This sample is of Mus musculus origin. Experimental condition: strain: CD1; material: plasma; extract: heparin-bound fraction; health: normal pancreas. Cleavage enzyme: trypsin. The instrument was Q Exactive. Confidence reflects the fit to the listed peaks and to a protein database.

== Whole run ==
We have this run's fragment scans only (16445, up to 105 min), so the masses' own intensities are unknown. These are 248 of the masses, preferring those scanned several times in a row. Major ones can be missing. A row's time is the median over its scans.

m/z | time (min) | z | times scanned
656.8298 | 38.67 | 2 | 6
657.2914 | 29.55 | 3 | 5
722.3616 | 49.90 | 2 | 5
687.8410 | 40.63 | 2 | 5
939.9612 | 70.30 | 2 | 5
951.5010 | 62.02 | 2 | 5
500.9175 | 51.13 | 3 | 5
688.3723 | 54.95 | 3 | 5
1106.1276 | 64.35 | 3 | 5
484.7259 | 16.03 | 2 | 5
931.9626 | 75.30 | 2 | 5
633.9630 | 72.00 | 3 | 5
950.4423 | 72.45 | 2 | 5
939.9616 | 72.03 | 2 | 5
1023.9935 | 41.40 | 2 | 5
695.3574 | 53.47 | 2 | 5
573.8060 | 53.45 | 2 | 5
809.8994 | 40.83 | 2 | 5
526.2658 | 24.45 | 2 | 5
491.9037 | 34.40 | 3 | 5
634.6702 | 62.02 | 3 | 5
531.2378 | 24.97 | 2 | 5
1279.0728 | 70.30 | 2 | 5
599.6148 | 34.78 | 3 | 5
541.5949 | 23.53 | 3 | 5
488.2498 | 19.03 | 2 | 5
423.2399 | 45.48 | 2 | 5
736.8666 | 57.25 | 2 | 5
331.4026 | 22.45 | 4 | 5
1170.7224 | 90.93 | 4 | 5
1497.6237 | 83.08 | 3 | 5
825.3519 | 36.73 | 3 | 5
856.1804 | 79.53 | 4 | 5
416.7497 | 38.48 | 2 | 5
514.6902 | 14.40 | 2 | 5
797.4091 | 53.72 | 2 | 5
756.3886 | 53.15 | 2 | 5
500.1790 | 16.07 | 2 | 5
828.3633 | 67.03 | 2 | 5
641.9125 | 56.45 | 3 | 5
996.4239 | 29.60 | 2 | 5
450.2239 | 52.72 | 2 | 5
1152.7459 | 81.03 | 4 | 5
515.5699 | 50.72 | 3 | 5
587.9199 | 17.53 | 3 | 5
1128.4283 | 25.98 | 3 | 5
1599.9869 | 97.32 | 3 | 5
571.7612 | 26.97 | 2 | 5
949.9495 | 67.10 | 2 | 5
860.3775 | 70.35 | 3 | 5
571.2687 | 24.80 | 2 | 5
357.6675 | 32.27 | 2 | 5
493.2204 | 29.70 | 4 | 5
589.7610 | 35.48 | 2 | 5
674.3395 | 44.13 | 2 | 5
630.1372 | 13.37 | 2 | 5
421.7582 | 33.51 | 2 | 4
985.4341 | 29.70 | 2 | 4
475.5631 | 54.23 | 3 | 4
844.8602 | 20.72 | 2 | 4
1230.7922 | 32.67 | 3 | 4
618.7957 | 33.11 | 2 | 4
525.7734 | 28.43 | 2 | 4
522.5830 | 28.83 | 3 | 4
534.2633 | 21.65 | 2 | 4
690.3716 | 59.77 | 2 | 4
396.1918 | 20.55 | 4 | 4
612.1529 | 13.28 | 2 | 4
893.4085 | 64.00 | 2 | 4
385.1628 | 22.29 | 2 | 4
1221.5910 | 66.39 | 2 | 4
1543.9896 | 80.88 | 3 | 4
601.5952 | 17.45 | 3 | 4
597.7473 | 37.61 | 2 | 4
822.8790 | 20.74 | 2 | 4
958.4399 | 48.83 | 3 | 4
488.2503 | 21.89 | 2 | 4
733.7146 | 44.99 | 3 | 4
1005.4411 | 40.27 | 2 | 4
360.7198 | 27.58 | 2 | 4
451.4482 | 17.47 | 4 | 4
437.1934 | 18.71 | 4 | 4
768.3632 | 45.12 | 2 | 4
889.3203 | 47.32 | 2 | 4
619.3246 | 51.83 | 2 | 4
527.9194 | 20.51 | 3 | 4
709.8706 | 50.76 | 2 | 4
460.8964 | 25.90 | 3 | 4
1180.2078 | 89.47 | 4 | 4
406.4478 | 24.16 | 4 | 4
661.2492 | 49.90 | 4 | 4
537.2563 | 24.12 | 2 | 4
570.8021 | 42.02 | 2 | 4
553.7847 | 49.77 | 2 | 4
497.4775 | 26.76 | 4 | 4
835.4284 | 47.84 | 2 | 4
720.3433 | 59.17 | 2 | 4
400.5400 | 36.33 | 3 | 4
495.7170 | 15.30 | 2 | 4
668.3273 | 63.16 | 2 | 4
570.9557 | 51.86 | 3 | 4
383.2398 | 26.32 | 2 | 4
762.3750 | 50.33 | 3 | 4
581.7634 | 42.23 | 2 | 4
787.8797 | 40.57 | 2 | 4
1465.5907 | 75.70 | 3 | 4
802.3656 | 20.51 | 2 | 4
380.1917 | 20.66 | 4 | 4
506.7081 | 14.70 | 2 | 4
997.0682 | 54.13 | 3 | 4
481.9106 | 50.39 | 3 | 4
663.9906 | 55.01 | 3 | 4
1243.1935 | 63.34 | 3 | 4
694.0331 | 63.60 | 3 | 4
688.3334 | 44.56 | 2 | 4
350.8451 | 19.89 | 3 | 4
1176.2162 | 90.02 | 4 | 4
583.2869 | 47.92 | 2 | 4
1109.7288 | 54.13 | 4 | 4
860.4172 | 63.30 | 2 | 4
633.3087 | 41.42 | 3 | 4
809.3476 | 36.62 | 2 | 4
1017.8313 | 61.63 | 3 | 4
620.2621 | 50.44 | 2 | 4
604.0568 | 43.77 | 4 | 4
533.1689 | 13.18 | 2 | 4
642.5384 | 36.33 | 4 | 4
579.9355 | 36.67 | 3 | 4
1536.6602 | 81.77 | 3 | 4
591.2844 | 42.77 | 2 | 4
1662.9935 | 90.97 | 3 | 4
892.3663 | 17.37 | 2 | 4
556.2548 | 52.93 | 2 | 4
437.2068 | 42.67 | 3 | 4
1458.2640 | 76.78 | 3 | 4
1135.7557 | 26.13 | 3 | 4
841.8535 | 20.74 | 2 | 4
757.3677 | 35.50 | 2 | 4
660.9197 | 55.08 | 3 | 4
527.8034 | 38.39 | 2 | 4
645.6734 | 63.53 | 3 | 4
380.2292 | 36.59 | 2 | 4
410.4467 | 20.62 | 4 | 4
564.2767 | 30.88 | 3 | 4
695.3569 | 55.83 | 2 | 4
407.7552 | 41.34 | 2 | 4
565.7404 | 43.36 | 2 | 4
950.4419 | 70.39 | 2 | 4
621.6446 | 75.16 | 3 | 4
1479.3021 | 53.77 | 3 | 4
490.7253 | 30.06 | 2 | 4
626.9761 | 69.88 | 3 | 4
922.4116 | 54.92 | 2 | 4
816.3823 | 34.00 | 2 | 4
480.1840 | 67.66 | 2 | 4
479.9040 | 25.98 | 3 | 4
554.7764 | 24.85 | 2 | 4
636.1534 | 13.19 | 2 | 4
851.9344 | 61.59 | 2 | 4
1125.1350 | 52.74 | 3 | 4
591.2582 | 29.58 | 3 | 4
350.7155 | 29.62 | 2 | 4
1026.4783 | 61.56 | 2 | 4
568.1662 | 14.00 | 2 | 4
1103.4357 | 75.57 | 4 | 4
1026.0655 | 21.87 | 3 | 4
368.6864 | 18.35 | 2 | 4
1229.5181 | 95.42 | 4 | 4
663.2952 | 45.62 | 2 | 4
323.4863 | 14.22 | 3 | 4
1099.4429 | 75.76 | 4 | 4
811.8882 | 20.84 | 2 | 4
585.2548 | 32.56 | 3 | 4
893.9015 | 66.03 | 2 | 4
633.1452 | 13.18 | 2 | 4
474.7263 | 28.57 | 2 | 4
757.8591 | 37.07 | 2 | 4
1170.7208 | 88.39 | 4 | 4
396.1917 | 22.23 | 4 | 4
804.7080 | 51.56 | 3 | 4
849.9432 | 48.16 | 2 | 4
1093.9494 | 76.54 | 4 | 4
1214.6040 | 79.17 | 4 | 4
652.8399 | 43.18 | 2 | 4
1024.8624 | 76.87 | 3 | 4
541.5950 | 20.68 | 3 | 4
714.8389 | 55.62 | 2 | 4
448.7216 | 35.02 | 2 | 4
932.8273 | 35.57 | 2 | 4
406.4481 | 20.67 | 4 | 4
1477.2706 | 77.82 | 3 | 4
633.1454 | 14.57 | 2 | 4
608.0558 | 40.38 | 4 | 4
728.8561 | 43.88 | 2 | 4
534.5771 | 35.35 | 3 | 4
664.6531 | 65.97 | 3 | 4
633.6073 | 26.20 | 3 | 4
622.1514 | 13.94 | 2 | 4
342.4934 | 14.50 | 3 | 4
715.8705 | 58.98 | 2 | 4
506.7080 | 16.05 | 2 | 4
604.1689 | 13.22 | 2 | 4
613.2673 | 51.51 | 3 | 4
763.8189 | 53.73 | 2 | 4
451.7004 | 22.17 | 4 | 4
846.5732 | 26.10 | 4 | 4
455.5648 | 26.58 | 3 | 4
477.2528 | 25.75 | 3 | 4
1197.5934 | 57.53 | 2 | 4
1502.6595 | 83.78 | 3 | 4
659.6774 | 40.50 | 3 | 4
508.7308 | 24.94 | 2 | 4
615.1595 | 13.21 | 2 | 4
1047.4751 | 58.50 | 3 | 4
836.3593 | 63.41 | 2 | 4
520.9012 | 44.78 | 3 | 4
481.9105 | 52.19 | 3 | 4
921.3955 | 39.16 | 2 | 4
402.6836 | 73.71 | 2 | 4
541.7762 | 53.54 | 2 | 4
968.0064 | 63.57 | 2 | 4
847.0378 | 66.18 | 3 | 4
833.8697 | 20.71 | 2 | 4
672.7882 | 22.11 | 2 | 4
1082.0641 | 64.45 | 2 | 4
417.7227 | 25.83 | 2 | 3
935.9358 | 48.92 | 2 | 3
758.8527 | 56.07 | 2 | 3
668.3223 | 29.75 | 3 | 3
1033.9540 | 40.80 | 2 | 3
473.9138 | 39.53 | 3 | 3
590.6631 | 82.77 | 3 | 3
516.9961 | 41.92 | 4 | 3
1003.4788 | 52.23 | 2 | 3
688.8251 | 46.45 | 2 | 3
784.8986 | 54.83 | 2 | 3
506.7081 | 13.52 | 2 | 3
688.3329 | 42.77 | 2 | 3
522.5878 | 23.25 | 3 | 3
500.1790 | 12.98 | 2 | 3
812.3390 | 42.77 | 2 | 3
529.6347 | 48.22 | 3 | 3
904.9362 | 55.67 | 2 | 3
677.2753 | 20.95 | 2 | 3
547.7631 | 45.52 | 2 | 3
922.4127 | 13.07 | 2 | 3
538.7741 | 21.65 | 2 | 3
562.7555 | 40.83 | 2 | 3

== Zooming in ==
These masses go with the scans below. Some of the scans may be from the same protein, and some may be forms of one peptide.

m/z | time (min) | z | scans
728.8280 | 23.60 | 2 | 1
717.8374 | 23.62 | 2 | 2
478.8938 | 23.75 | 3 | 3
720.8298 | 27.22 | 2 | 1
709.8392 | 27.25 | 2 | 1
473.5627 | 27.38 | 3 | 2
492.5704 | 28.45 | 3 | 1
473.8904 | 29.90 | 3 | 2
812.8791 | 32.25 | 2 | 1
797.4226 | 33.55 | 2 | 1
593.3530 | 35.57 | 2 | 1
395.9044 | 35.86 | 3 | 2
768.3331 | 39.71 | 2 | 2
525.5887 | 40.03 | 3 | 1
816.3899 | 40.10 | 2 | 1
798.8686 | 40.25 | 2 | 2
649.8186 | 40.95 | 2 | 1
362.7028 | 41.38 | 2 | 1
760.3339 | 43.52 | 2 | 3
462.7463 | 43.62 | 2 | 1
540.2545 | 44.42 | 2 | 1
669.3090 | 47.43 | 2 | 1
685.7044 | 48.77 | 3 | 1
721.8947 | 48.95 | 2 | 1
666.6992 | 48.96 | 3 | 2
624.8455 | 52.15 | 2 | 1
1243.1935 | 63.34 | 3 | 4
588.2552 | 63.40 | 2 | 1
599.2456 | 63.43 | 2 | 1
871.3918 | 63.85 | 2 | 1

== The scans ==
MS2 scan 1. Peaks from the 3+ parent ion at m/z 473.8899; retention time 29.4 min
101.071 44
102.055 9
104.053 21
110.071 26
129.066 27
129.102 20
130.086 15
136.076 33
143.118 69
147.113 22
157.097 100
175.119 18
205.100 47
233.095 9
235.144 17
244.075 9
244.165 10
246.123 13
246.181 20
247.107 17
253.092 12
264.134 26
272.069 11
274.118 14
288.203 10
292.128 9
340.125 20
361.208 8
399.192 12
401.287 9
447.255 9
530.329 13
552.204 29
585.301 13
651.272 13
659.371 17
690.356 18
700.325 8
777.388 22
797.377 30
Interpreted peaks: 101.071 immonium Q, 104.053 immonium M, 110.071 immonium H, 129.102 y1-18, 130.086 y1-17, 136.076 immonium Y, 147.113 y1, 205.100 a2, 233.095 b2, 246.181 y2, 340.125 int N[Deamidated]SH, 361.208 y3, 399.192 y7^2, 552.204 int PN[Deamidated]SHD, 585.301 y5, 651.272 int PN[Deamidated]SHDV, 700.325 y6, 797.377 y7
Likeliest peptide: TMQYVPN[Deamidated]SHDVK
Reliability: 0.99
From: C4b-binding protein (C4bpa, P08607)

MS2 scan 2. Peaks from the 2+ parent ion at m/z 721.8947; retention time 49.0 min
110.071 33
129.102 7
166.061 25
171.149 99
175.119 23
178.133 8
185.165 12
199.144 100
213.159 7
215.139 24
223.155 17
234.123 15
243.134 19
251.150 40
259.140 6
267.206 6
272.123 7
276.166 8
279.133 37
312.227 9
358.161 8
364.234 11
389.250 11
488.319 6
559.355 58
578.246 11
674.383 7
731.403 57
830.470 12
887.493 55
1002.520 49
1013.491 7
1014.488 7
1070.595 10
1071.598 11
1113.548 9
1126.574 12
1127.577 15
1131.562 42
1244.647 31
Interpreted peaks: 171.149 a2, 175.119 y1, 185.165 int VI-28, 199.144 b2, 213.159 int VI, 215.139 int LT, 243.134 int IE, 259.140 y2-17, 272.123 int DGV, 276.166 y2, 312.227 b3, 358.161 int IED, 389.250 y3, 488.319 y4, 559.355 y5, 674.383 y6, 731.403 y7, 830.470 y8, 887.493 y9, 1002.520 y10, 1113.548 y11-18, 1131.562 y11, 1244.647 y12
Likeliest peptide: VVIEDGVGDAVLTR
Reliability: 0.99
From: Complement C3 (C3, P01027)

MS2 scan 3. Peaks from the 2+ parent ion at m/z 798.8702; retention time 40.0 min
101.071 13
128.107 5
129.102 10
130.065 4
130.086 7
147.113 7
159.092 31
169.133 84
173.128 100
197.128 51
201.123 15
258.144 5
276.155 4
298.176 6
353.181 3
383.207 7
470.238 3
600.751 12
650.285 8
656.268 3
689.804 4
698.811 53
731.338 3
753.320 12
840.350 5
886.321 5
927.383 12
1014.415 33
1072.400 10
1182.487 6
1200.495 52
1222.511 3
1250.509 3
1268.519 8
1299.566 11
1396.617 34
Interpreted peaks: 129.102 y1-18, 130.086 y1-17, 147.113 y1, 159.092 immonium W, 169.133 int VP-28, 173.128 a2, 197.128 int VP, 201.123 b2, 298.176 b3, 383.207 int PVW, 470.238 int PVWS, 600.751 y10^2, 650.285 y11^2, 656.268 y5, 689.804 y12-18^2, 698.811 y12^2, 753.320 y6, 840.350 y7, 927.383 y8, 1014.415 y9, 1182.487 y10-18, 1200.495 y10, 1299.566 y11, 1396.617 y12
Likeliest peptide: TVPVWSSSPPTC[Carbamidomethyl]EK and a sodium ion in place of a proton (+21.982 Da), position not fixed by the fragments
Reliability: 0.90
From: C4b-binding protein (C4bpa, P08607)

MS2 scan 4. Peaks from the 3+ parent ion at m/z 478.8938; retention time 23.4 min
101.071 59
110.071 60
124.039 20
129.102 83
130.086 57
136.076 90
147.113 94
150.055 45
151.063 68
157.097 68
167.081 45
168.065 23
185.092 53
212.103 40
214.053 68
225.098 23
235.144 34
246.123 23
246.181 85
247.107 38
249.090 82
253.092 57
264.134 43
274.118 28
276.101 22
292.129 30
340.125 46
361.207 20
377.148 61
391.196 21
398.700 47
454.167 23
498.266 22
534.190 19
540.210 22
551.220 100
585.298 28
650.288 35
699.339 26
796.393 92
Relative to scan 1, the neutral mass is about 15.01 Da heavier. Shared peaks include scan 1's y1, y2, y3 and y5.
Interpreted peaks: 101.071 immonium Q, 110.071 immonium H, 129.102 y1-18, 130.086 y1-17, 136.076 immonium Y, 147.113 y1, 185.092 b2-64, 212.103 int PN, 225.098 int SH, 246.181 y2, 249.090 b2, 253.092 int HD, 264.134 int QY-28, 276.101 int M[Oxidation]Q, 292.129 int QY, 340.125 int SHD, 361.207 y3, 377.148 b3, 391.196 int QYV, 398.700 y7^2, 454.167 int NSHD, 498.266 y4, 540.210 b4, 551.220 int PNSHD, 585.298 y5, 650.288 int PNSHDV, 699.339 y6, 796.393 y7
Likeliest peptide: TM[Oxidation]QYVPNSHDVK
Reliability: 0.99
From: C4b-binding protein (C4bpa, P08607)

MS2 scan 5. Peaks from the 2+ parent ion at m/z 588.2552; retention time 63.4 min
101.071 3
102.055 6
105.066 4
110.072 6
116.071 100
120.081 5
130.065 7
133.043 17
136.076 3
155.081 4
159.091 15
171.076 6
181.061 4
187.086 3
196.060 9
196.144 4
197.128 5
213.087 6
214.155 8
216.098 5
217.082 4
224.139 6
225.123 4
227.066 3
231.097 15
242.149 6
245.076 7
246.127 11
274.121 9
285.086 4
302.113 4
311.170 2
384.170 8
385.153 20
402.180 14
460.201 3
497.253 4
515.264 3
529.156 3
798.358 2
Interpreted peaks: 101.071 a1, 102.055 immonium E, 116.071 y1, 133.043 immonium C(cam), 159.091 immonium W, 213.087 y2-18, 214.155 a2, 217.082 int DE-28, 224.139 b2-18, 225.123 b2-17, 227.066 int DE-18, 231.097 y2, 242.149 b2, 245.076 int DE, 246.127 int LC[Carbamidomethyl]-28, 274.121 int LC[Carbamidomethyl], 302.113 int WD, 384.170 b3-18, 385.153 b3-17, 402.180 b3, 460.201 int C[Carbamidomethyl]LW, 497.253 b4-18, 515.264 b4, 798.358 b6-18
Likeliest peptide: QLC[Carbamidomethyl]LWDEDP
Reliability: 0.98
From: Out at first protein homolog (Oaf, Q8QZR4)

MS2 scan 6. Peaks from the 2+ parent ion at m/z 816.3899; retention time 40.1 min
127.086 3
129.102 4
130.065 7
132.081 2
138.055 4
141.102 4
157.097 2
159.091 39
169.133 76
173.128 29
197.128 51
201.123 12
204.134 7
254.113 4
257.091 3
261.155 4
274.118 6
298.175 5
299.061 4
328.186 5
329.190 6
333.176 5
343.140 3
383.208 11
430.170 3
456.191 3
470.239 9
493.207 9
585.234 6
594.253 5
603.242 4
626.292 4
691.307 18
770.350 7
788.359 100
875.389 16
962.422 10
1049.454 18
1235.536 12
Compared with scan 3, the neutral mass is about 35.04 Da heavier. Recurring here: that scan's b2 and b3. Moved by the same mass: that scan's y5 to 691.307, y6 to 788.359, y7 to 875.389, y8 to 962.422, y9 to 1049.454.
Interpreted peaks: 129.102 y1-18, 159.091 immonium W, 169.133 int VP-28, 173.128 a2, 197.128 int VP, 201.123 b2, 274.118 int WS, 298.175 b3, 333.176 y2, 383.208 int PVW, 456.191 int PPTC[Carbamidomethyl], 470.239 int PVWS, 493.207 y3, 594.253 y4, 691.307 y5, 770.350 y6-18, 788.359 y6, 875.389 y7, 962.422 y8, 1049.454 y9, 1235.536 y10
Likeliest peptide: TVPVWSSSPPTC[Carbamidomethyl]E[Carbamidomethyl]K
Reliability: 0.60
Close rivals: TVPVWSSSPPTC[Carbamidomethyl]EK[Carbamidomethyl] - 0.15; none of these - 0.25
The peaks do not settle the modification site.
From: C4b-binding protein (C4bpa, P08607), if the peptide is right

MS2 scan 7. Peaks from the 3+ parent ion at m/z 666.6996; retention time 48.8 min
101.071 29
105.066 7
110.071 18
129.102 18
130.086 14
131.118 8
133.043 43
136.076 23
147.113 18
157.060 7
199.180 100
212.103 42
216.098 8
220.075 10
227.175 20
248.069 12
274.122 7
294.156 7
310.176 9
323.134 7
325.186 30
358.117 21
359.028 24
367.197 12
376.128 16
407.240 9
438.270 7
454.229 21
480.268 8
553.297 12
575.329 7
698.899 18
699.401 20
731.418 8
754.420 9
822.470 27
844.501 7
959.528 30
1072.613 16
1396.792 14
Interpreted peaks: 101.071 immonium Q, 110.071 immonium H, 129.102 y1-18, 130.086 y1-17, 133.043 immonium C(cam), 136.076 immonium Y, 147.113 y1, 199.180 a2, 212.103 int PN, 216.098 int SQ, 220.075 int C[Carbamidomethyl]S-28, 227.175 b2, 248.069 int C[Carbamidomethyl]S, 274.122 int IC[Carbamidomethyl], 294.156 int HGV, 310.176 y2, 325.186 int PNI, 358.117 int C[Carbamidomethyl]SQ-18, 367.197 y3, 376.128 int C[Carbamidomethyl]SQ, 407.240 int LHGV, 438.270 int PNIL, 454.229 y4, 480.268 y9^2, 553.297 y5, 575.329 int PNILH, 698.899 y13^2, 699.401 y13^2 13C, 754.420 y14-17^2, 822.470 y8, 959.528 y9, 1072.613 y10, 1396.792 y13
Likeliest peptide: IIC[Carbamidomethyl]SQPNILHGVIVSGYK
Reliability: 0.99
From: C4b-binding protein (C4bpa, P08607)

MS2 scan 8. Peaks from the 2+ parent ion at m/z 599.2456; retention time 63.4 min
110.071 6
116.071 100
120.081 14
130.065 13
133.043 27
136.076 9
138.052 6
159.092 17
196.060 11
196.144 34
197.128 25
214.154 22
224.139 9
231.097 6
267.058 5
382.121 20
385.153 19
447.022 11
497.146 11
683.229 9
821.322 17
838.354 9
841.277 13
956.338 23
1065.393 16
Interpreted peaks: 116.071 y1, 133.043 immonium C(cam), 159.092 immonium W, 214.154 a2, 224.139 b2-18, 231.097 y2, 267.058 int D[Cation:Na]E, 385.153 b3-17, 497.146 y4, 683.229 y5, 821.322 b6-17, 838.354 b6, 956.338 y7, 1065.393 b8-17
Likeliest peptide: QLC[Carbamidomethyl]LWDEDP, carrying a sodium ion in place of a proton (+21.982 Da) at an undetermined site
Reliability: 0.90
From: Out at first protein homolog (Oaf, Q8QZR4)

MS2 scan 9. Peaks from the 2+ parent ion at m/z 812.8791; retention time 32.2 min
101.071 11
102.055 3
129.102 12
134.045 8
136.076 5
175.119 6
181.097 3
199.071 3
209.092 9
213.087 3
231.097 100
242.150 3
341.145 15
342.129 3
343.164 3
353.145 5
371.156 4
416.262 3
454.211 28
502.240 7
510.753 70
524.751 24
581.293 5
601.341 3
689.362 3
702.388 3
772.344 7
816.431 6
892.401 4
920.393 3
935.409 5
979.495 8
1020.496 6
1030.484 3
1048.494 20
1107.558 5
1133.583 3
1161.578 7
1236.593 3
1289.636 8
Interpreted peaks: 101.071 immonium Q, 102.055 a1, 136.076 immonium Y, 175.119 y1, 199.071 b2-18, 371.156 b4-18, 416.262 y3, 601.341 y5, 702.388 y6, 816.431 y7, 979.495 y8, 1107.558 y9, 1236.593 y10
Likeliest peptide: ESATEQYNTNALQR
Reliability: 0.90
From: Angiopoietin-1 (Angpt1, O08538)

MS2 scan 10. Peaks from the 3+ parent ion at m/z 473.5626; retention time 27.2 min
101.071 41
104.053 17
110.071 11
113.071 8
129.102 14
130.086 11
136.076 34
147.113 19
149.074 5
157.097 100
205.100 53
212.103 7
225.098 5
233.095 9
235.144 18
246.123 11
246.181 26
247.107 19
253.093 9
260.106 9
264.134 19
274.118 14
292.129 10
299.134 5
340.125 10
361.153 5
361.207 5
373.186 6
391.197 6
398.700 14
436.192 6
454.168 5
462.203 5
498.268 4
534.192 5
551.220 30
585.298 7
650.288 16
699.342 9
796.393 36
Compared with scan 1, the neutral mass is about 0.98 Da lighter. Shared peaks include that scan's b2, y1, y2, y3 and y5. Shifted by that mass, divided by the ion's charge: that scan's y6 to 699.342, y7 to 796.393, y7^2 to 398.700.
Interpreted peaks: 101.071 immonium Q, 104.053 immonium M, 110.071 immonium H, 129.102 y1-18, 130.086 y1-17, 136.076 immonium Y, 147.113 y1, 205.100 a2, 212.103 int PN, 225.098 int SH, 233.095 b2, 246.181 y2, 253.093 int HD, 260.106 int MQ, 264.134 int QY-28, 292.129 int QY, 299.134 int PNS, 340.125 int SHD, 361.153 b3, 361.207 y3, 391.197 int QYV, 398.700 y7^2, 436.192 int PNSH, 454.168 int NSHD, 498.268 y4, 551.220 int PNSHD, 585.298 y5, 650.288 int PNSHDV, 699.342 y6, 796.393 y7
Likeliest peptide: TMQYVPNSHDVK
Reliability: 0.99
From: C4b-binding protein (C4bpa, P08607)

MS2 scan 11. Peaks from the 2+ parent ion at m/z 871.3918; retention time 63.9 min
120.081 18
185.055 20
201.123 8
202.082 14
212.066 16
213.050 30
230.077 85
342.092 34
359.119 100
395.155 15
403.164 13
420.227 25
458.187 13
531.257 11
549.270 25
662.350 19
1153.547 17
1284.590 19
Interpreted peaks: 120.081 immonium F, 202.082 a2, 212.066 b2-18, 213.050 b2-17, 230.077 b2, 342.092 b3-17, 359.119 b3, 403.164 int IEC[Carbamidomethyl], 420.227 y3, 458.187 b4, 531.257 y4-18, 549.270 y4, 662.350 y5, 1153.547 y9, 1284.590 y10
Likeliest peptide: DNEVMDTFQIEC[Carbamidomethyl]LK
Reliability: 0.99
From: Mannan-binding lectin serine protease 1 (Masp1, P98064)

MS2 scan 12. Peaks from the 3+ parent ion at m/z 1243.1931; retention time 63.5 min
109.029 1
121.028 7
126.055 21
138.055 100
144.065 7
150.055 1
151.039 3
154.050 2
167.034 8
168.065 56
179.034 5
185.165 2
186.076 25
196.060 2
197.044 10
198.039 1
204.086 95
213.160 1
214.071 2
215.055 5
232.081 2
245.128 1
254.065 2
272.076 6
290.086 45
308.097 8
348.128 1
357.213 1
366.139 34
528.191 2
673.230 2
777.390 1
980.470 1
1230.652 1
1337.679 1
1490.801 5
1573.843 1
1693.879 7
Interpreted peaks: 138.055 HexNAc fragment oxonium, 144.065 HexNAc fragment oxonium, 168.065 HexNAc-2H2O oxonium, 185.165 a2, 186.076 HexNAc-H2O oxonium, 204.086 HexNAc oxonium, 213.160 b2, 245.128 int PF, 290.086 NeuGc-H2O oxonium, 308.097 NeuGc oxonium, 357.213 b4, 366.139 HexHexNAc oxonium, 528.191 Hex2HexNAc oxonium, 777.390 y7, 1230.652 b12, 1490.801 Y0, 1693.879 Y1
Likeliest peptide: LVGSPFIGC[Carbamidomethyl]TVVN[Glycan:HexNAc4Hex5NeuGc2]K
Reliability: 0.90
From: C4b-binding protein (C4bpa, P08607)

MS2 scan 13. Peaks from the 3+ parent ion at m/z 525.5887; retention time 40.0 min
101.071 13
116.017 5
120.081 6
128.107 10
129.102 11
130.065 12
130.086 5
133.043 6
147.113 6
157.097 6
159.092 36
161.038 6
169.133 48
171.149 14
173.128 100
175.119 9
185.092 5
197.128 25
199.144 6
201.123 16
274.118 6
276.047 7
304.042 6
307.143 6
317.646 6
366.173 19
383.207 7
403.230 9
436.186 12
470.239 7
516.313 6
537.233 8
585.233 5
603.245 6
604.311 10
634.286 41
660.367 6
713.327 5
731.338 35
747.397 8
Relative to scan 3, the neutral mass is about 21.98 Da lighter. The peaks in common include scan 3's b2 and y1. Moved by the same mass: that scan's y5 to 634.286, y6 to 731.338.
Interpreted peaks: 129.102 y1-18, 130.086 y1-17, 133.043 immonium C(cam), 147.113 y1, 157.097 int SP-28, 159.092 immonium W, 169.133 int VP-28, 173.128 a2, 185.092 int SP, 197.128 int VP, 201.123 b2, 274.118 int WS, 317.646 y5^2, 366.173 y6^2, 383.207 int PVW, 436.186 y3, 470.239 int PVWS, 537.233 y4, 585.233 int PPTC[Carbamidomethyl]E, 634.286 y5, 713.327 y6-18, 731.338 y6
Likeliest peptide: TVPVWSSSPPTC[Carbamidomethyl]EK
Reliability: 0.90
From: C4b-binding protein (C4bpa, P08607)

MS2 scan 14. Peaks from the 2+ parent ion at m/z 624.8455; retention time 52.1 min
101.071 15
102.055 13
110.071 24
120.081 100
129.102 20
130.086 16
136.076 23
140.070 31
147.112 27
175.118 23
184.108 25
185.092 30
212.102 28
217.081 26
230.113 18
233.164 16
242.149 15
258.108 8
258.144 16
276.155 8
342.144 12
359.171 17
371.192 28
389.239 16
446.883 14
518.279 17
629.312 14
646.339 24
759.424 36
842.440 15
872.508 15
Interpreted peaks: 101.071 a1, 102.055 immonium E, 120.081 immonium F, 129.102 y1-18, 130.086 y1-17, 147.112 y1, 212.102 b2-18, 230.113 b2, 242.149 int IQ, 258.108 int QE, 258.144 y2-18, 276.155 y2, 359.171 b3-18, 371.192 int IQE, 389.239 y3, 518.279 y4, 629.312 y5-17, 646.339 y5, 759.424 y6, 842.440 b7-18, 872.508 y7
Likeliest peptide: QTFIIQELEK
Reliability: 0.99
From: Angiopoietin-1 (Angpt1, O08538)

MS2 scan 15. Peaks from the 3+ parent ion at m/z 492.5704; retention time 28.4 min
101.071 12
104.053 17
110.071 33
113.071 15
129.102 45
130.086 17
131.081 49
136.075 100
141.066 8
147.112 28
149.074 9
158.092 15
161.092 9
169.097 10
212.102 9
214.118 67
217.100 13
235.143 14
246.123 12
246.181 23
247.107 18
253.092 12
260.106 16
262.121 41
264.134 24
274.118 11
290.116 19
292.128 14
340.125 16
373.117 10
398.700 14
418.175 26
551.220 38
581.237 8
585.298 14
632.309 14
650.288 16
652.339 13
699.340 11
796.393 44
Relative to scan 10, this peptide measures about 57.02 Da heavier. The peaks in common include that scan's y1, y2, y5, y6, y7 and y7^2. Shifted by that mass: that scan's b2 to 290.116, b3 to 418.175.
Interpreted peaks: 101.071 immonium Q, 104.053 immonium M, 110.071 immonium H, 129.102 y1-18, 130.086 y1-17, 131.081 a1, 136.075 immonium Y, 147.112 y1, 212.102 int PN, 246.181 y2, 253.092 int HD, 260.106 int MQ, 262.121 a2, 264.134 int QY-28, 290.116 b2, 292.128 int QY, 340.125 int SHD, 398.700 y7^2, 418.175 b3, 551.220 int PNSHD, 581.237 b4, 585.298 y5, 650.288 int PNSHDV, 699.340 y6, 796.393 y7
Likeliest peptide: [Carbamidomethyl]-TMQYVPNSHDVK
Reliability: 0.70
Close rivals: none of these - 0.30
From: C4b-binding protein (C4bpa, P08607), if the peptide is right

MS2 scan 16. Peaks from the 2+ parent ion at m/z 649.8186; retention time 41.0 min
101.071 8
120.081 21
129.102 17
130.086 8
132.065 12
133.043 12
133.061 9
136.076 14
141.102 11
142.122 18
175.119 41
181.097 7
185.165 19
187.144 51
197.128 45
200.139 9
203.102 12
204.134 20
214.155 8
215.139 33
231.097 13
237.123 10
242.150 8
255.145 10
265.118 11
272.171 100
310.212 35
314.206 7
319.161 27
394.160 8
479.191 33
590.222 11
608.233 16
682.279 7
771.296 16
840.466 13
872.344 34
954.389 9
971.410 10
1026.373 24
Interpreted peaks: 129.102 y1-18, 130.086 y1-17, 133.043 immonium C(cam), 136.076 immonium Y, 187.144 a2, 197.128 b2-18, 215.139 b2, 237.123 int TY-28, 265.118 int TY, 310.212 b3-18, 314.206 int TLV, 319.161 y2, 394.160 int TYE, 479.191 y3, 590.222 y4-18, 608.233 y4, 771.296 y5, 872.344 y6, 954.389 y7-17, 971.410 y7
Likeliest peptide: ITLVTYEC[Carbamidomethyl]D[Carbamidomethyl]K
Reliability: 0.70
Close rivals: ITLVTYEC[Carbamidomethyl]DK[Carbamidomethyl] - 0.05; none of these - 0.25
The peaks do not settle the modification site.
From: C4b-binding protein (C4bpa, P08607), if the peptide is right

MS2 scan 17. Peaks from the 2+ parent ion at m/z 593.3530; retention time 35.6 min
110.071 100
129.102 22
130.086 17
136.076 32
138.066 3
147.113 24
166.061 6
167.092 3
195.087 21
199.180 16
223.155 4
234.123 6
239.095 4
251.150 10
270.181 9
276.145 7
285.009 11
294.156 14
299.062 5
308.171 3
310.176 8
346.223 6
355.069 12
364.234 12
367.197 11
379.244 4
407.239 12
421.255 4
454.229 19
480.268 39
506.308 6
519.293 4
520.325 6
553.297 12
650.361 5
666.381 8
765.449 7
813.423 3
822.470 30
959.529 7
Relative to scan 7, this peptide measures about 812.39 Da lighter. Shared peaks include scan 7's y1, y2, y3, y4, y5, y8, y9 and y9^2.
Interpreted peaks: 110.071 immonium H, 129.102 y1-18, 130.086 y1-17, 136.076 immonium Y, 147.113 y1, 167.092 int HG-28, 195.087 int HG, 199.180 a2, 223.155 int LH-28, 251.150 int LH, 270.181 int GVI, 294.156 int HGV, 308.171 int LHG, 310.176 y2, 346.223 b3-18, 364.234 b3, 367.197 y3, 407.239 int LHGV, 421.255 b4, 454.229 y4, 480.268 y9^2, 520.325 b5, 553.297 y5, 666.381 y6, 765.449 y7, 822.470 y8, 959.529 y9
Likeliest peptide: ILHGVIVSGYK
Reliability: 0.99
From: C4b-binding protein (C4bpa, P08607)

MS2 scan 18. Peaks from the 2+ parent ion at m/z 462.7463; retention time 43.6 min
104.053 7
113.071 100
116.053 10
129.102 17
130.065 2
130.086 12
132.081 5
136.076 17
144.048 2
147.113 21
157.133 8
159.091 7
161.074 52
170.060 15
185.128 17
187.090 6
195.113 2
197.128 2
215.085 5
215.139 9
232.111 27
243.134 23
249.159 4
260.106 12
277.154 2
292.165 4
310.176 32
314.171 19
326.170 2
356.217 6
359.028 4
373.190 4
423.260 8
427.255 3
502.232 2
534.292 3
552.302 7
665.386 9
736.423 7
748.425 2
Interpreted peaks: 104.053 immonium M, 129.102 y1-18, 130.086 y1-17, 136.076 immonium Y, 147.113 y1, 157.133 int AL-28, 161.074 a1, 185.128 int AL, 215.139 int LE-28, 232.111 a2, 243.134 int LE, 249.159 int IY-28, 260.106 b2, 277.154 int IY, 292.165 y2-18, 310.176 y2, 314.171 int ALE, 356.217 int LEI, 373.190 b3, 423.260 y3, 427.255 int ALEI, 502.232 b4, 534.292 y4-18, 552.302 y4, 665.386 y5, 736.423 y6
Likeliest peptide: [Carbamidomethyl]-MALEIYK
Reliability: 0.80
Close rivals: M[Carbamidomethyl]ALEIYK - 0.05
The peaks do not settle the modification site.
From: C4b-binding protein (C4bpa, P08607)

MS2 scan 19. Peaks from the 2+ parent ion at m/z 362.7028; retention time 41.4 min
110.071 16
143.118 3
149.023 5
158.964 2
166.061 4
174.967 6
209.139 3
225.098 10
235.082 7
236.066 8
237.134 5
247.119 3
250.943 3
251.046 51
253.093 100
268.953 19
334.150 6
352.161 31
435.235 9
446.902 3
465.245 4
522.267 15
Interpreted peaks: 110.071 immonium H, 209.139 int HV-28, 225.098 a2, 235.082 b2-18, 237.134 int HV, 253.093 b2, 334.150 b3-18, 352.161 b3, 465.245 b4, 522.267 b5
Likeliest peptide: DHVLGLA
Reliability: 0.90
From: Complement C3 (C3, P01027)

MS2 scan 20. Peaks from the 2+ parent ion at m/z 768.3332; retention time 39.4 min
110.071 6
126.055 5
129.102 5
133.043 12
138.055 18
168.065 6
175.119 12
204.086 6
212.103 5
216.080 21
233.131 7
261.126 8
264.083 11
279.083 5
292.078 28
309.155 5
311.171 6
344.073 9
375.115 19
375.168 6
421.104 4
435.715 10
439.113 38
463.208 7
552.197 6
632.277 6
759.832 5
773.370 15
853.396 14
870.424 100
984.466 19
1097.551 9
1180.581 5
Interpreted peaks: 133.043 a1, 175.119 y1, 212.103 int NP, 233.131 int M[Oxidation]L-28, 261.126 int M[Oxidation]L, 264.083 a2, 279.083 int MM[Oxidation], 292.078 b2, 309.155 int NPP, 311.171 int PNV, 375.115 b3-64, 375.168 int M[Oxidation]LN, 421.104 b3-18, 435.715 y7^2, 439.113 b3, 463.208 y3, 552.197 b4, 773.370 y6, 853.396 y7-17, 870.424 y7, 984.466 y8, 1097.551 y9, 1180.581 y10-64
Likeliest peptide: C[Carbamidomethyl]MM[Oxidation]LNPPNVC[Carbamidomethyl]QR
Reliability: 0.98
From: Antileukoproteinase (Slpi, P97430)

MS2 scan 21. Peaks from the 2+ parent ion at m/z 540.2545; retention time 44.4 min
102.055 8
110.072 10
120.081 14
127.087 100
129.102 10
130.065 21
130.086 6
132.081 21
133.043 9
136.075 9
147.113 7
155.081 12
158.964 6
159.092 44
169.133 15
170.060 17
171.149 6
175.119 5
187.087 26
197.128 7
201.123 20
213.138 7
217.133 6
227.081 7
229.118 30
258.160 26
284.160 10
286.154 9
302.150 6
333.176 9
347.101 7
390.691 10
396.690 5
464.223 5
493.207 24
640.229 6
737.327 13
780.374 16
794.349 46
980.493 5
Interpreted peaks: 102.055 immonium E, 120.081 immonium F, 129.102 y1-18, 130.086 y1-17, 133.043 immonium C(cam), 147.113 y1, 159.092 immonium W, 258.160 a2, 286.154 b2, 302.150 int GPF, 333.176 y3, 347.101 int C[Carbamidomethyl]GE, 493.207 y4, 737.327 y6, 794.349 y7
Likeliest peptide: VWGPFC[Carbamidomethyl]GEK
Reliability: 0.95
From: Mannan-binding lectin serine protease 1 (Masp1, P98064)

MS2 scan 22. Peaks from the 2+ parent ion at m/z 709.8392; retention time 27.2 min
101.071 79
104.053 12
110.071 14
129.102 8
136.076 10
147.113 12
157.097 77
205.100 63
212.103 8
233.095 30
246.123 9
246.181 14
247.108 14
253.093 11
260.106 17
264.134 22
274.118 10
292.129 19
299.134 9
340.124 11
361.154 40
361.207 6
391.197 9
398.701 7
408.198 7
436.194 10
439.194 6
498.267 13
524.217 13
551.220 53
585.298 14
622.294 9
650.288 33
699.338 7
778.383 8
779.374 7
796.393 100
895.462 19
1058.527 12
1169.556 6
The same neutral mass as scan 10, at another charge and at about the same time. Shared peaks include that scan's y1, y2, y3, y4, y5, y6, y7 and y7^2.
Interpreted peaks: 101.071 immonium Q, 104.053 immonium M, 110.071 immonium H, 129.102 y1-18, 136.076 immonium Y, 147.113 y1, 205.100 a2, 212.103 int PN, 233.095 b2, 246.181 y2, 253.093 int HD, 260.106 int MQ, 264.134 int QY-28, 292.129 int QY, 299.134 int PNS, 340.124 int SHD, 361.154 b3, 361.207 y3, 391.197 int QYV, 398.701 y7^2, 436.194 int PNSH, 439.194 int SHDV, 498.267 y4, 524.217 b4, 551.220 int PNSHD, 585.298 y5, 650.288 int PNSHDV, 699.338 y6, 778.383 y7-18, 779.374 y7-17, 796.393 y7, 895.462 y8, 1058.527 y9, 1169.556 y10-17
Likeliest peptide: TMQYVPNSHDVK
Reliability: 0.99
From: C4b-binding protein (C4bpa, P08607)

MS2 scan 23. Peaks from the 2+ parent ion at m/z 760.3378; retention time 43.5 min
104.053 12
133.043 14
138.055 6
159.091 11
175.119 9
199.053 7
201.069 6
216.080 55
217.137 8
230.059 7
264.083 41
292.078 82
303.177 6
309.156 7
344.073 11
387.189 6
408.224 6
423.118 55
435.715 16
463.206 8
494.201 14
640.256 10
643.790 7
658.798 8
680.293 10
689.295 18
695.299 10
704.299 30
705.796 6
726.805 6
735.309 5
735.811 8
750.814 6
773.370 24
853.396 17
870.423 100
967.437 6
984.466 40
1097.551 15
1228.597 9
Against scan 20, the neutral mass is about 15.99 Da lighter. The peaks in common include that scan's b2, y1, y3, y6, y7, y7^2, y8 and y9. Moved by the same mass: scan 20's b3 to 423.118.
Interpreted peaks: 104.053 immonium M, 133.043 a1, 175.119 y1, 264.083 a2, 292.078 b2, 303.177 y2, 309.156 int NPP, 387.189 y6^2, 408.224 int PPNV, 423.118 b3, 435.715 y7^2, 463.206 y3, 773.370 y6, 853.396 y7-17, 870.423 y7, 967.437 y8-17, 984.466 y8, 1097.551 y9, 1228.597 y10
Likeliest peptide: C[Carbamidomethyl]MMLNPPNVC[Carbamidomethyl]QR
Reliability: 0.99
From: Antileukoproteinase (Slpi, P97430)

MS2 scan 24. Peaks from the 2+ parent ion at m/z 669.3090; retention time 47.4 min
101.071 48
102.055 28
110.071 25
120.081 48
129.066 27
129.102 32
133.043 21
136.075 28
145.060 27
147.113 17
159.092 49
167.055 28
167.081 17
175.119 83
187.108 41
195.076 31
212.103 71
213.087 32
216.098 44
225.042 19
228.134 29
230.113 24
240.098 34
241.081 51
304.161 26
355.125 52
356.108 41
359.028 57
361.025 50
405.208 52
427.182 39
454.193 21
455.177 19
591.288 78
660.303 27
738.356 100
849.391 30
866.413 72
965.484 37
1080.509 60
Interpreted peaks: 101.071 a1, 102.055 immonium E, 120.081 immonium F, 159.092 immonium W, 175.119 y1, 228.134 int VQ, 230.113 a2, 240.098 b2-18, 241.081 b2-17, 304.161 y2, 355.125 b3-18, 356.108 b3-17, 405.208 y3, 454.193 b4-18, 455.177 b4-17, 591.288 y4, 660.303 p-18^2, 738.356 y5, 849.391 y6-17, 866.413 y6, 965.484 y7, 1080.509 y8
Likeliest peptide: QEDVQFWTER
Reliability: 0.99
From: Out at first protein homolog (Oaf, Q8QZR4)

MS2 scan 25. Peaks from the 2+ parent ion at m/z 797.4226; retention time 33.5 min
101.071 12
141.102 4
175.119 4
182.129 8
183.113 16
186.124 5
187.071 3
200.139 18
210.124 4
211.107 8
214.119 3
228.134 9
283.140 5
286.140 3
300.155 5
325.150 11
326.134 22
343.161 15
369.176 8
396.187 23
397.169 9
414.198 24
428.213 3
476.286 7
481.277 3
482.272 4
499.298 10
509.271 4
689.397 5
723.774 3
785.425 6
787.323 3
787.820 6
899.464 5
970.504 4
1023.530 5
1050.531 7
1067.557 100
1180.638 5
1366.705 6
Interpreted peaks: none made
Likeliest peptide: unknown

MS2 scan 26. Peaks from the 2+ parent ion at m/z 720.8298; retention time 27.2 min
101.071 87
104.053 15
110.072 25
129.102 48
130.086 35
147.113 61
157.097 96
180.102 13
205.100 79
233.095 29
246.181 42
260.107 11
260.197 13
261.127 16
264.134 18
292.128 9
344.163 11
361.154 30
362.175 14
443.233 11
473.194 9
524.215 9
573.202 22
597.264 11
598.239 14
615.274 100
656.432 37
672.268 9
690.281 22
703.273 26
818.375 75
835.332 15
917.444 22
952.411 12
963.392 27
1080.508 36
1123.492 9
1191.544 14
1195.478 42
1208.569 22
Compared with scan 10, the neutral mass is about 21.98 Da heavier. The peaks in common include that scan's b2, b3, y1 and y2. Shifted by that mass: that scan's y7 to 818.375.
Interpreted peaks: 101.071 immonium Q, 104.053 immonium M, 110.072 immonium H, 129.102 y1-18, 130.086 y1-17, 147.113 y1, 205.100 a2, 233.095 b2, 246.181 y2, 260.107 int MQ, 264.134 int QY-28, 292.128 int QY, 361.154 b3, 524.215 b4, 573.202 int PNSHD[Cation:Na], 598.239 b10^2, 672.268 int PNSHD[Cation:Na]V, 818.375 y7, 917.444 y8, 1080.508 y9, 1191.544 y10-17, 1195.478 b10, 1208.569 y10
Likeliest peptide: TMQYVPNSHDVK with a sodium ion in place of a proton (+21.982 Da) (unlocalised)
Reliability: 0.90
From: C4b-binding protein (C4bpa, P08607)

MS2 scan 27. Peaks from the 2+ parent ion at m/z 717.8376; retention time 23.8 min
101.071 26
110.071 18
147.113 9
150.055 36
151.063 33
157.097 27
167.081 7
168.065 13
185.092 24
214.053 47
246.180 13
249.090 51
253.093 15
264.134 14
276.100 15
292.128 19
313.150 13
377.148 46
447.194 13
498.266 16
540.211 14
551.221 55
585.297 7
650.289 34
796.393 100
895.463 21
The same neutral mass as scan 4, at another charge and at about the same time. Recurring here: that scan's b2, b3, b4, y1, y2, y4, y5 and y7.
Interpreted peaks: 101.071 immonium Q, 110.071 immonium H, 147.113 y1, 185.092 b2-64, 246.180 y2, 249.090 b2, 253.093 int HD, 264.134 int QY-28, 276.100 int M[Oxidation]Q, 292.128 int QY, 313.150 b3-64, 377.148 b3, 498.266 y4, 540.211 b4, 551.221 int PNSHD, 585.297 y5, 650.289 int PNSHDV, 796.393 y7, 895.463 y8
Likeliest peptide: TM[Oxidation]QYVPNSHDVK
Reliability: 0.99
From: C4b-binding protein (C4bpa, P08607)

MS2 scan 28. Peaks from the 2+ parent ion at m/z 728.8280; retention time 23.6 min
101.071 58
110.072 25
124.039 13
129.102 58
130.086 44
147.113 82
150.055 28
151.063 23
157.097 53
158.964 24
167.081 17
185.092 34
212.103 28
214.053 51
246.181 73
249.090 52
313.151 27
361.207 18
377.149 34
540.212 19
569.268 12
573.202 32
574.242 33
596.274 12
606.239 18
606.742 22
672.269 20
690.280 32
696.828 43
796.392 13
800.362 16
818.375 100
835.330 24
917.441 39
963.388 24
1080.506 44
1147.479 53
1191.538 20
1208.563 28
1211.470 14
Compared with scan 26, the neutral mass is about 16.00 Da heavier. Recurring here: that scan's y1, y2, y7, y8, y9 and y10. Moved by the same mass, divided by the ion's charge: that scan's b2 to 249.090, b3 to 377.149, b4 to 540.212, b10 to 1211.470, b10^2 to 606.239.
Interpreted peaks: 101.071 immonium Q, 110.072 immonium H, 129.102 y1-18, 130.086 y1-17, 147.113 y1, 185.092 b2-64, 212.103 int PN, 246.181 y2, 249.090 b2, 313.151 b3-64, 377.149 b3, 540.212 b4, 573.202 int PNSHD[Cation:Na], 596.274 y10-17^2, 606.239 b10^2, 606.742 b10^2 13C, 672.269 int PNSHD[Cation:Na]V, 696.828 p-64^2, 800.362 y7-18, 818.375 y7, 917.441 y8, 1080.506 y9, 1147.479 b10-64, 1191.538 y10-17, 1208.563 y10, 1211.470 b10
Likeliest peptide: TM[Oxidation]QYVPNSHDVK and a sodium ion in place of a proton (+21.982 Da), position not fixed by the fragments
Reliability: 0.90
From: C4b-binding protein (C4bpa, P08607)

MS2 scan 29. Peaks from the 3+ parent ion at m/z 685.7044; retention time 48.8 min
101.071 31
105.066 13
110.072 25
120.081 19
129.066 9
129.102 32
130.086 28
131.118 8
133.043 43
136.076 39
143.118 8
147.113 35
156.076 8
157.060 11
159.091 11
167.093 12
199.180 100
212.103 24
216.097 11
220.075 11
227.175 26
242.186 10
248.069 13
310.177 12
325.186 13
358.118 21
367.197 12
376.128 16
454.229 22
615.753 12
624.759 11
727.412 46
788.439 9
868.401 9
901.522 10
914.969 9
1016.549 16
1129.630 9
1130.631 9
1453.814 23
Interpreted peaks: 101.071 immonium Q, 110.072 immonium H, 129.102 y1-18, 130.086 y1-17, 133.043 immonium C(cam), 136.076 immonium Y, 147.113 y1, 199.180 a2, 212.103 int PN, 216.097 int SQ, 220.075 int C[Carbamidomethyl]S-28, 227.175 b2, 248.069 int C[Carbamidomethyl]S, 310.177 y2, 325.186 int PNI, 358.118 int C[Carbamidomethyl]SQ-18, 367.197 y3, 376.128 int C[Carbamidomethyl]SQ, 454.229 y4, 727.412 y13^2, 914.969 y16^2, 1016.549 y9, 1129.630 y10, 1130.631 y10 13C, 1453.814 y13
Likeliest peptide: IIC[Carbamidomethyl]SQPNILH[Carbamidomethyl]GVIVSGYK
Reliability: 0.35
Close rivals: none of these - 0.65
From: C4b-binding protein (C4bpa, P08607), if the peptide is right

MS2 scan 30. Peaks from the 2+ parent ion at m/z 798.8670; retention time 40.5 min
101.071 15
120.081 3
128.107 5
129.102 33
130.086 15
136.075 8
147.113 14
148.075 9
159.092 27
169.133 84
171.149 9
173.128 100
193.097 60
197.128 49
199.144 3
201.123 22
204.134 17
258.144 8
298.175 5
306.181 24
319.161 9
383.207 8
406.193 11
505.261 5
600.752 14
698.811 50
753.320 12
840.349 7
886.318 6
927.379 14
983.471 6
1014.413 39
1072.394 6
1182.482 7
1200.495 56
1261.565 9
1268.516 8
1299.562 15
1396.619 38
Same precursor as scan 3 and at about the same time. Recurring here: that scan's y7, y8, y9, y10, y10^2, y11, y12 and y12^2.
Interpreted peaks: 129.102 y1-18, 130.086 y1-17, 147.113 y1, 159.092 immonium W, 169.133 int VP-28, 173.128 a2, 197.128 int VP, 201.123 b2, 298.175 b3, 383.207 int PVW, 600.752 y10^2, 698.811 y12^2, 753.320 y6, 840.349 y7, 927.379 y8, 1014.413 y9, 1182.482 y10-18, 1200.495 y10, 1299.562 y11, 1396.619 y12
Likeliest peptide: TVPVWSSSPPTC[Carbamidomethyl]EK + a sodium ion in place of a proton (+21.982 Da) (site open)
Reliability: 0.90
From: C4b-binding protein (C4bpa, P08607)

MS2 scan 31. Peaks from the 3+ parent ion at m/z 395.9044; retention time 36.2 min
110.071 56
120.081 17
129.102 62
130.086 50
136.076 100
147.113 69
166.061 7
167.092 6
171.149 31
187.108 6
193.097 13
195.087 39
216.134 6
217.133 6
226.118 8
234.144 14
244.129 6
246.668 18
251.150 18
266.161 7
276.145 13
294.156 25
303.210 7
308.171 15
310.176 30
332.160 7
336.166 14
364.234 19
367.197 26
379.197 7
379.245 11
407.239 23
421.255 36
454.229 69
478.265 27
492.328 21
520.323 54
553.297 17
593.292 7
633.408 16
Same neutral mass as scan 17, at another charge. Shared peaks include that scan's b3, b4, b5, y1, y2, y3, y4 and y5.
Interpreted peaks: 110.071 immonium H, 129.102 y1-18, 130.086 y1-17, 136.076 immonium Y, 147.113 y1, 167.092 int HG-28, 187.108 int VS, 195.087 int HG, 226.118 int VSG-18, 244.129 int VSG, 251.150 int LH, 294.156 int HGV, 308.171 int LHG, 310.176 y2, 364.234 b3, 367.197 y3, 407.239 int LHGV, 421.255 b4, 454.229 y4, 492.328 a5, 520.323 b5, 553.297 y5, 633.408 b6
Likeliest peptide: ILHGVIVSGYK
Reliability: 0.99
From: C4b-binding protein (C4bpa, P08607)

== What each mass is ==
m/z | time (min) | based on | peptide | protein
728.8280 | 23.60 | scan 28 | TM[Oxidation]QYVPNSHDVK plus a sodium ion in place of a proton (+21.982 Da), site not determined | C4bpa
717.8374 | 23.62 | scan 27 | TM[Oxidation]QYVPNSHDVK | C4bpa
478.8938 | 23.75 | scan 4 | TM[Oxidation]QYVPNSHDVK | C4bpa
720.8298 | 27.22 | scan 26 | TMQYVPNSHDVK, carrying a sodium ion in place of a proton (+21.982 Da) at an undetermined site | C4bpa
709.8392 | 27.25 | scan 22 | TMQYVPNSHDVK | C4bpa
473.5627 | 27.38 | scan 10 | TMQYVPNSHDVK | C4bpa
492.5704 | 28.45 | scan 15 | [Carbamidomethyl]-TMQYVPNSHDVK (uncertain) | C4bpa, if the peptide is right
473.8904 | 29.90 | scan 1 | TMQYVPN[Deamidated]SHDVK | C4bpa
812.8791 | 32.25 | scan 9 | ESATEQYNTNALQR | Angpt1
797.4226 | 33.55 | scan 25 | unknown | -
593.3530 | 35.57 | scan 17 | ILHGVIVSGYK | C4bpa
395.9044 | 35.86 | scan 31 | ILHGVIVSGYK | C4bpa
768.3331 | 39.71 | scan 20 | C[Carbamidomethyl]MM[Oxidation]LNPPNVC[Carbamidomethyl]QR | Slpi
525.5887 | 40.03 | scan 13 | TVPVWSSSPPTC[Carbamidomethyl]EK | C4bpa
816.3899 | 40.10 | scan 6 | TVPVWSSSPPTC[Carbamidomethyl]E[Carbamidomethyl]K (uncertain) | C4bpa, if the peptide is right
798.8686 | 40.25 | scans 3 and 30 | TVPVWSSSPPTC[Carbamidomethyl]EK with a sodium ion in place of a proton (+21.982 Da); the site is not settled | C4bpa
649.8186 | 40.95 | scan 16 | ITLVTYEC[Carbamidomethyl]D[Carbamidomethyl]K (uncertain) | C4bpa, if the peptide is right
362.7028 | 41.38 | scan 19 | DHVLGLA | C3
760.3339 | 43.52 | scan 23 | C[Carbamidomethyl]MMLNPPNVC[Carbamidomethyl]QR | Slpi
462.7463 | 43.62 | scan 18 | [Carbamidomethyl]-MALEIYK (site uncertain) | C4bpa
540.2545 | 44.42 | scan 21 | VWGPFC[Carbamidomethyl]GEK | Masp1
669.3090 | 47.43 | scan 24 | QEDVQFWTER | Oaf
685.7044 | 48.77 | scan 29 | IIC[Carbamidomethyl]SQPNILH[Carbamidomethyl]GVIVSGYK (only a guess) | C4bpa, if the peptide is right
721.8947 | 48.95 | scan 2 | VVIEDGVGDAVLTR | C3
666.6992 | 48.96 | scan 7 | IIC[Carbamidomethyl]SQPNILHGVIVSGYK | C4bpa
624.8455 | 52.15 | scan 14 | QTFIIQELEK | Angpt1
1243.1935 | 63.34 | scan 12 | LVGSPFIGC[Carbamidomethyl]TVVN[Glycan:HexNAc4Hex5NeuGc2]K | C4bpa
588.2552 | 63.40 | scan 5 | QLC[Carbamidomethyl]LWDEDP | Oaf
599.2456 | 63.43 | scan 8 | QLC[Carbamidomethyl]LWDEDP with a sodium ion in place of a proton (+21.982 Da); the site is not settled | Oaf
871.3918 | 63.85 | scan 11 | DNEVMDTFQIEC[Carbamidomethyl]LK | Masp1

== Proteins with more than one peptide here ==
- Scans 1, 3, 4, 7, 10, 12, 13, 17, 18, 22, 26, 27, 28, 30 and 31: 6 peptides of C4b-binding protein (C4bpa, P08607). These scans cover residues 215-260 and 430-448 of its 469 residues. Scans 6, 15, 16 and 29 may belong here too.
- Scans 2 and 19: 2 peptides of Complement C3 (C3, P01027). These scans cover residues 292-305 and 741-747 of its 1663 residues.
- Scans 5, 8 and 24: 2 peptides of Out at first protein homolog (Oaf, Q8QZR4). These scans cover residues 185-194 and 274-282 of its 282 residues.
- Scans 9 and 14: 2 peptides of Angiopoietin-1 (Angpt1, O08538). These scans cover residues 56-69 and 226-235 of its 498 residues.
- Scans 11 and 21: 2 peptides of Mannan-binding lectin serine protease 1 (Masp1, P98064). These scans cover residues 260-268 and 343-356 of its 704 residues.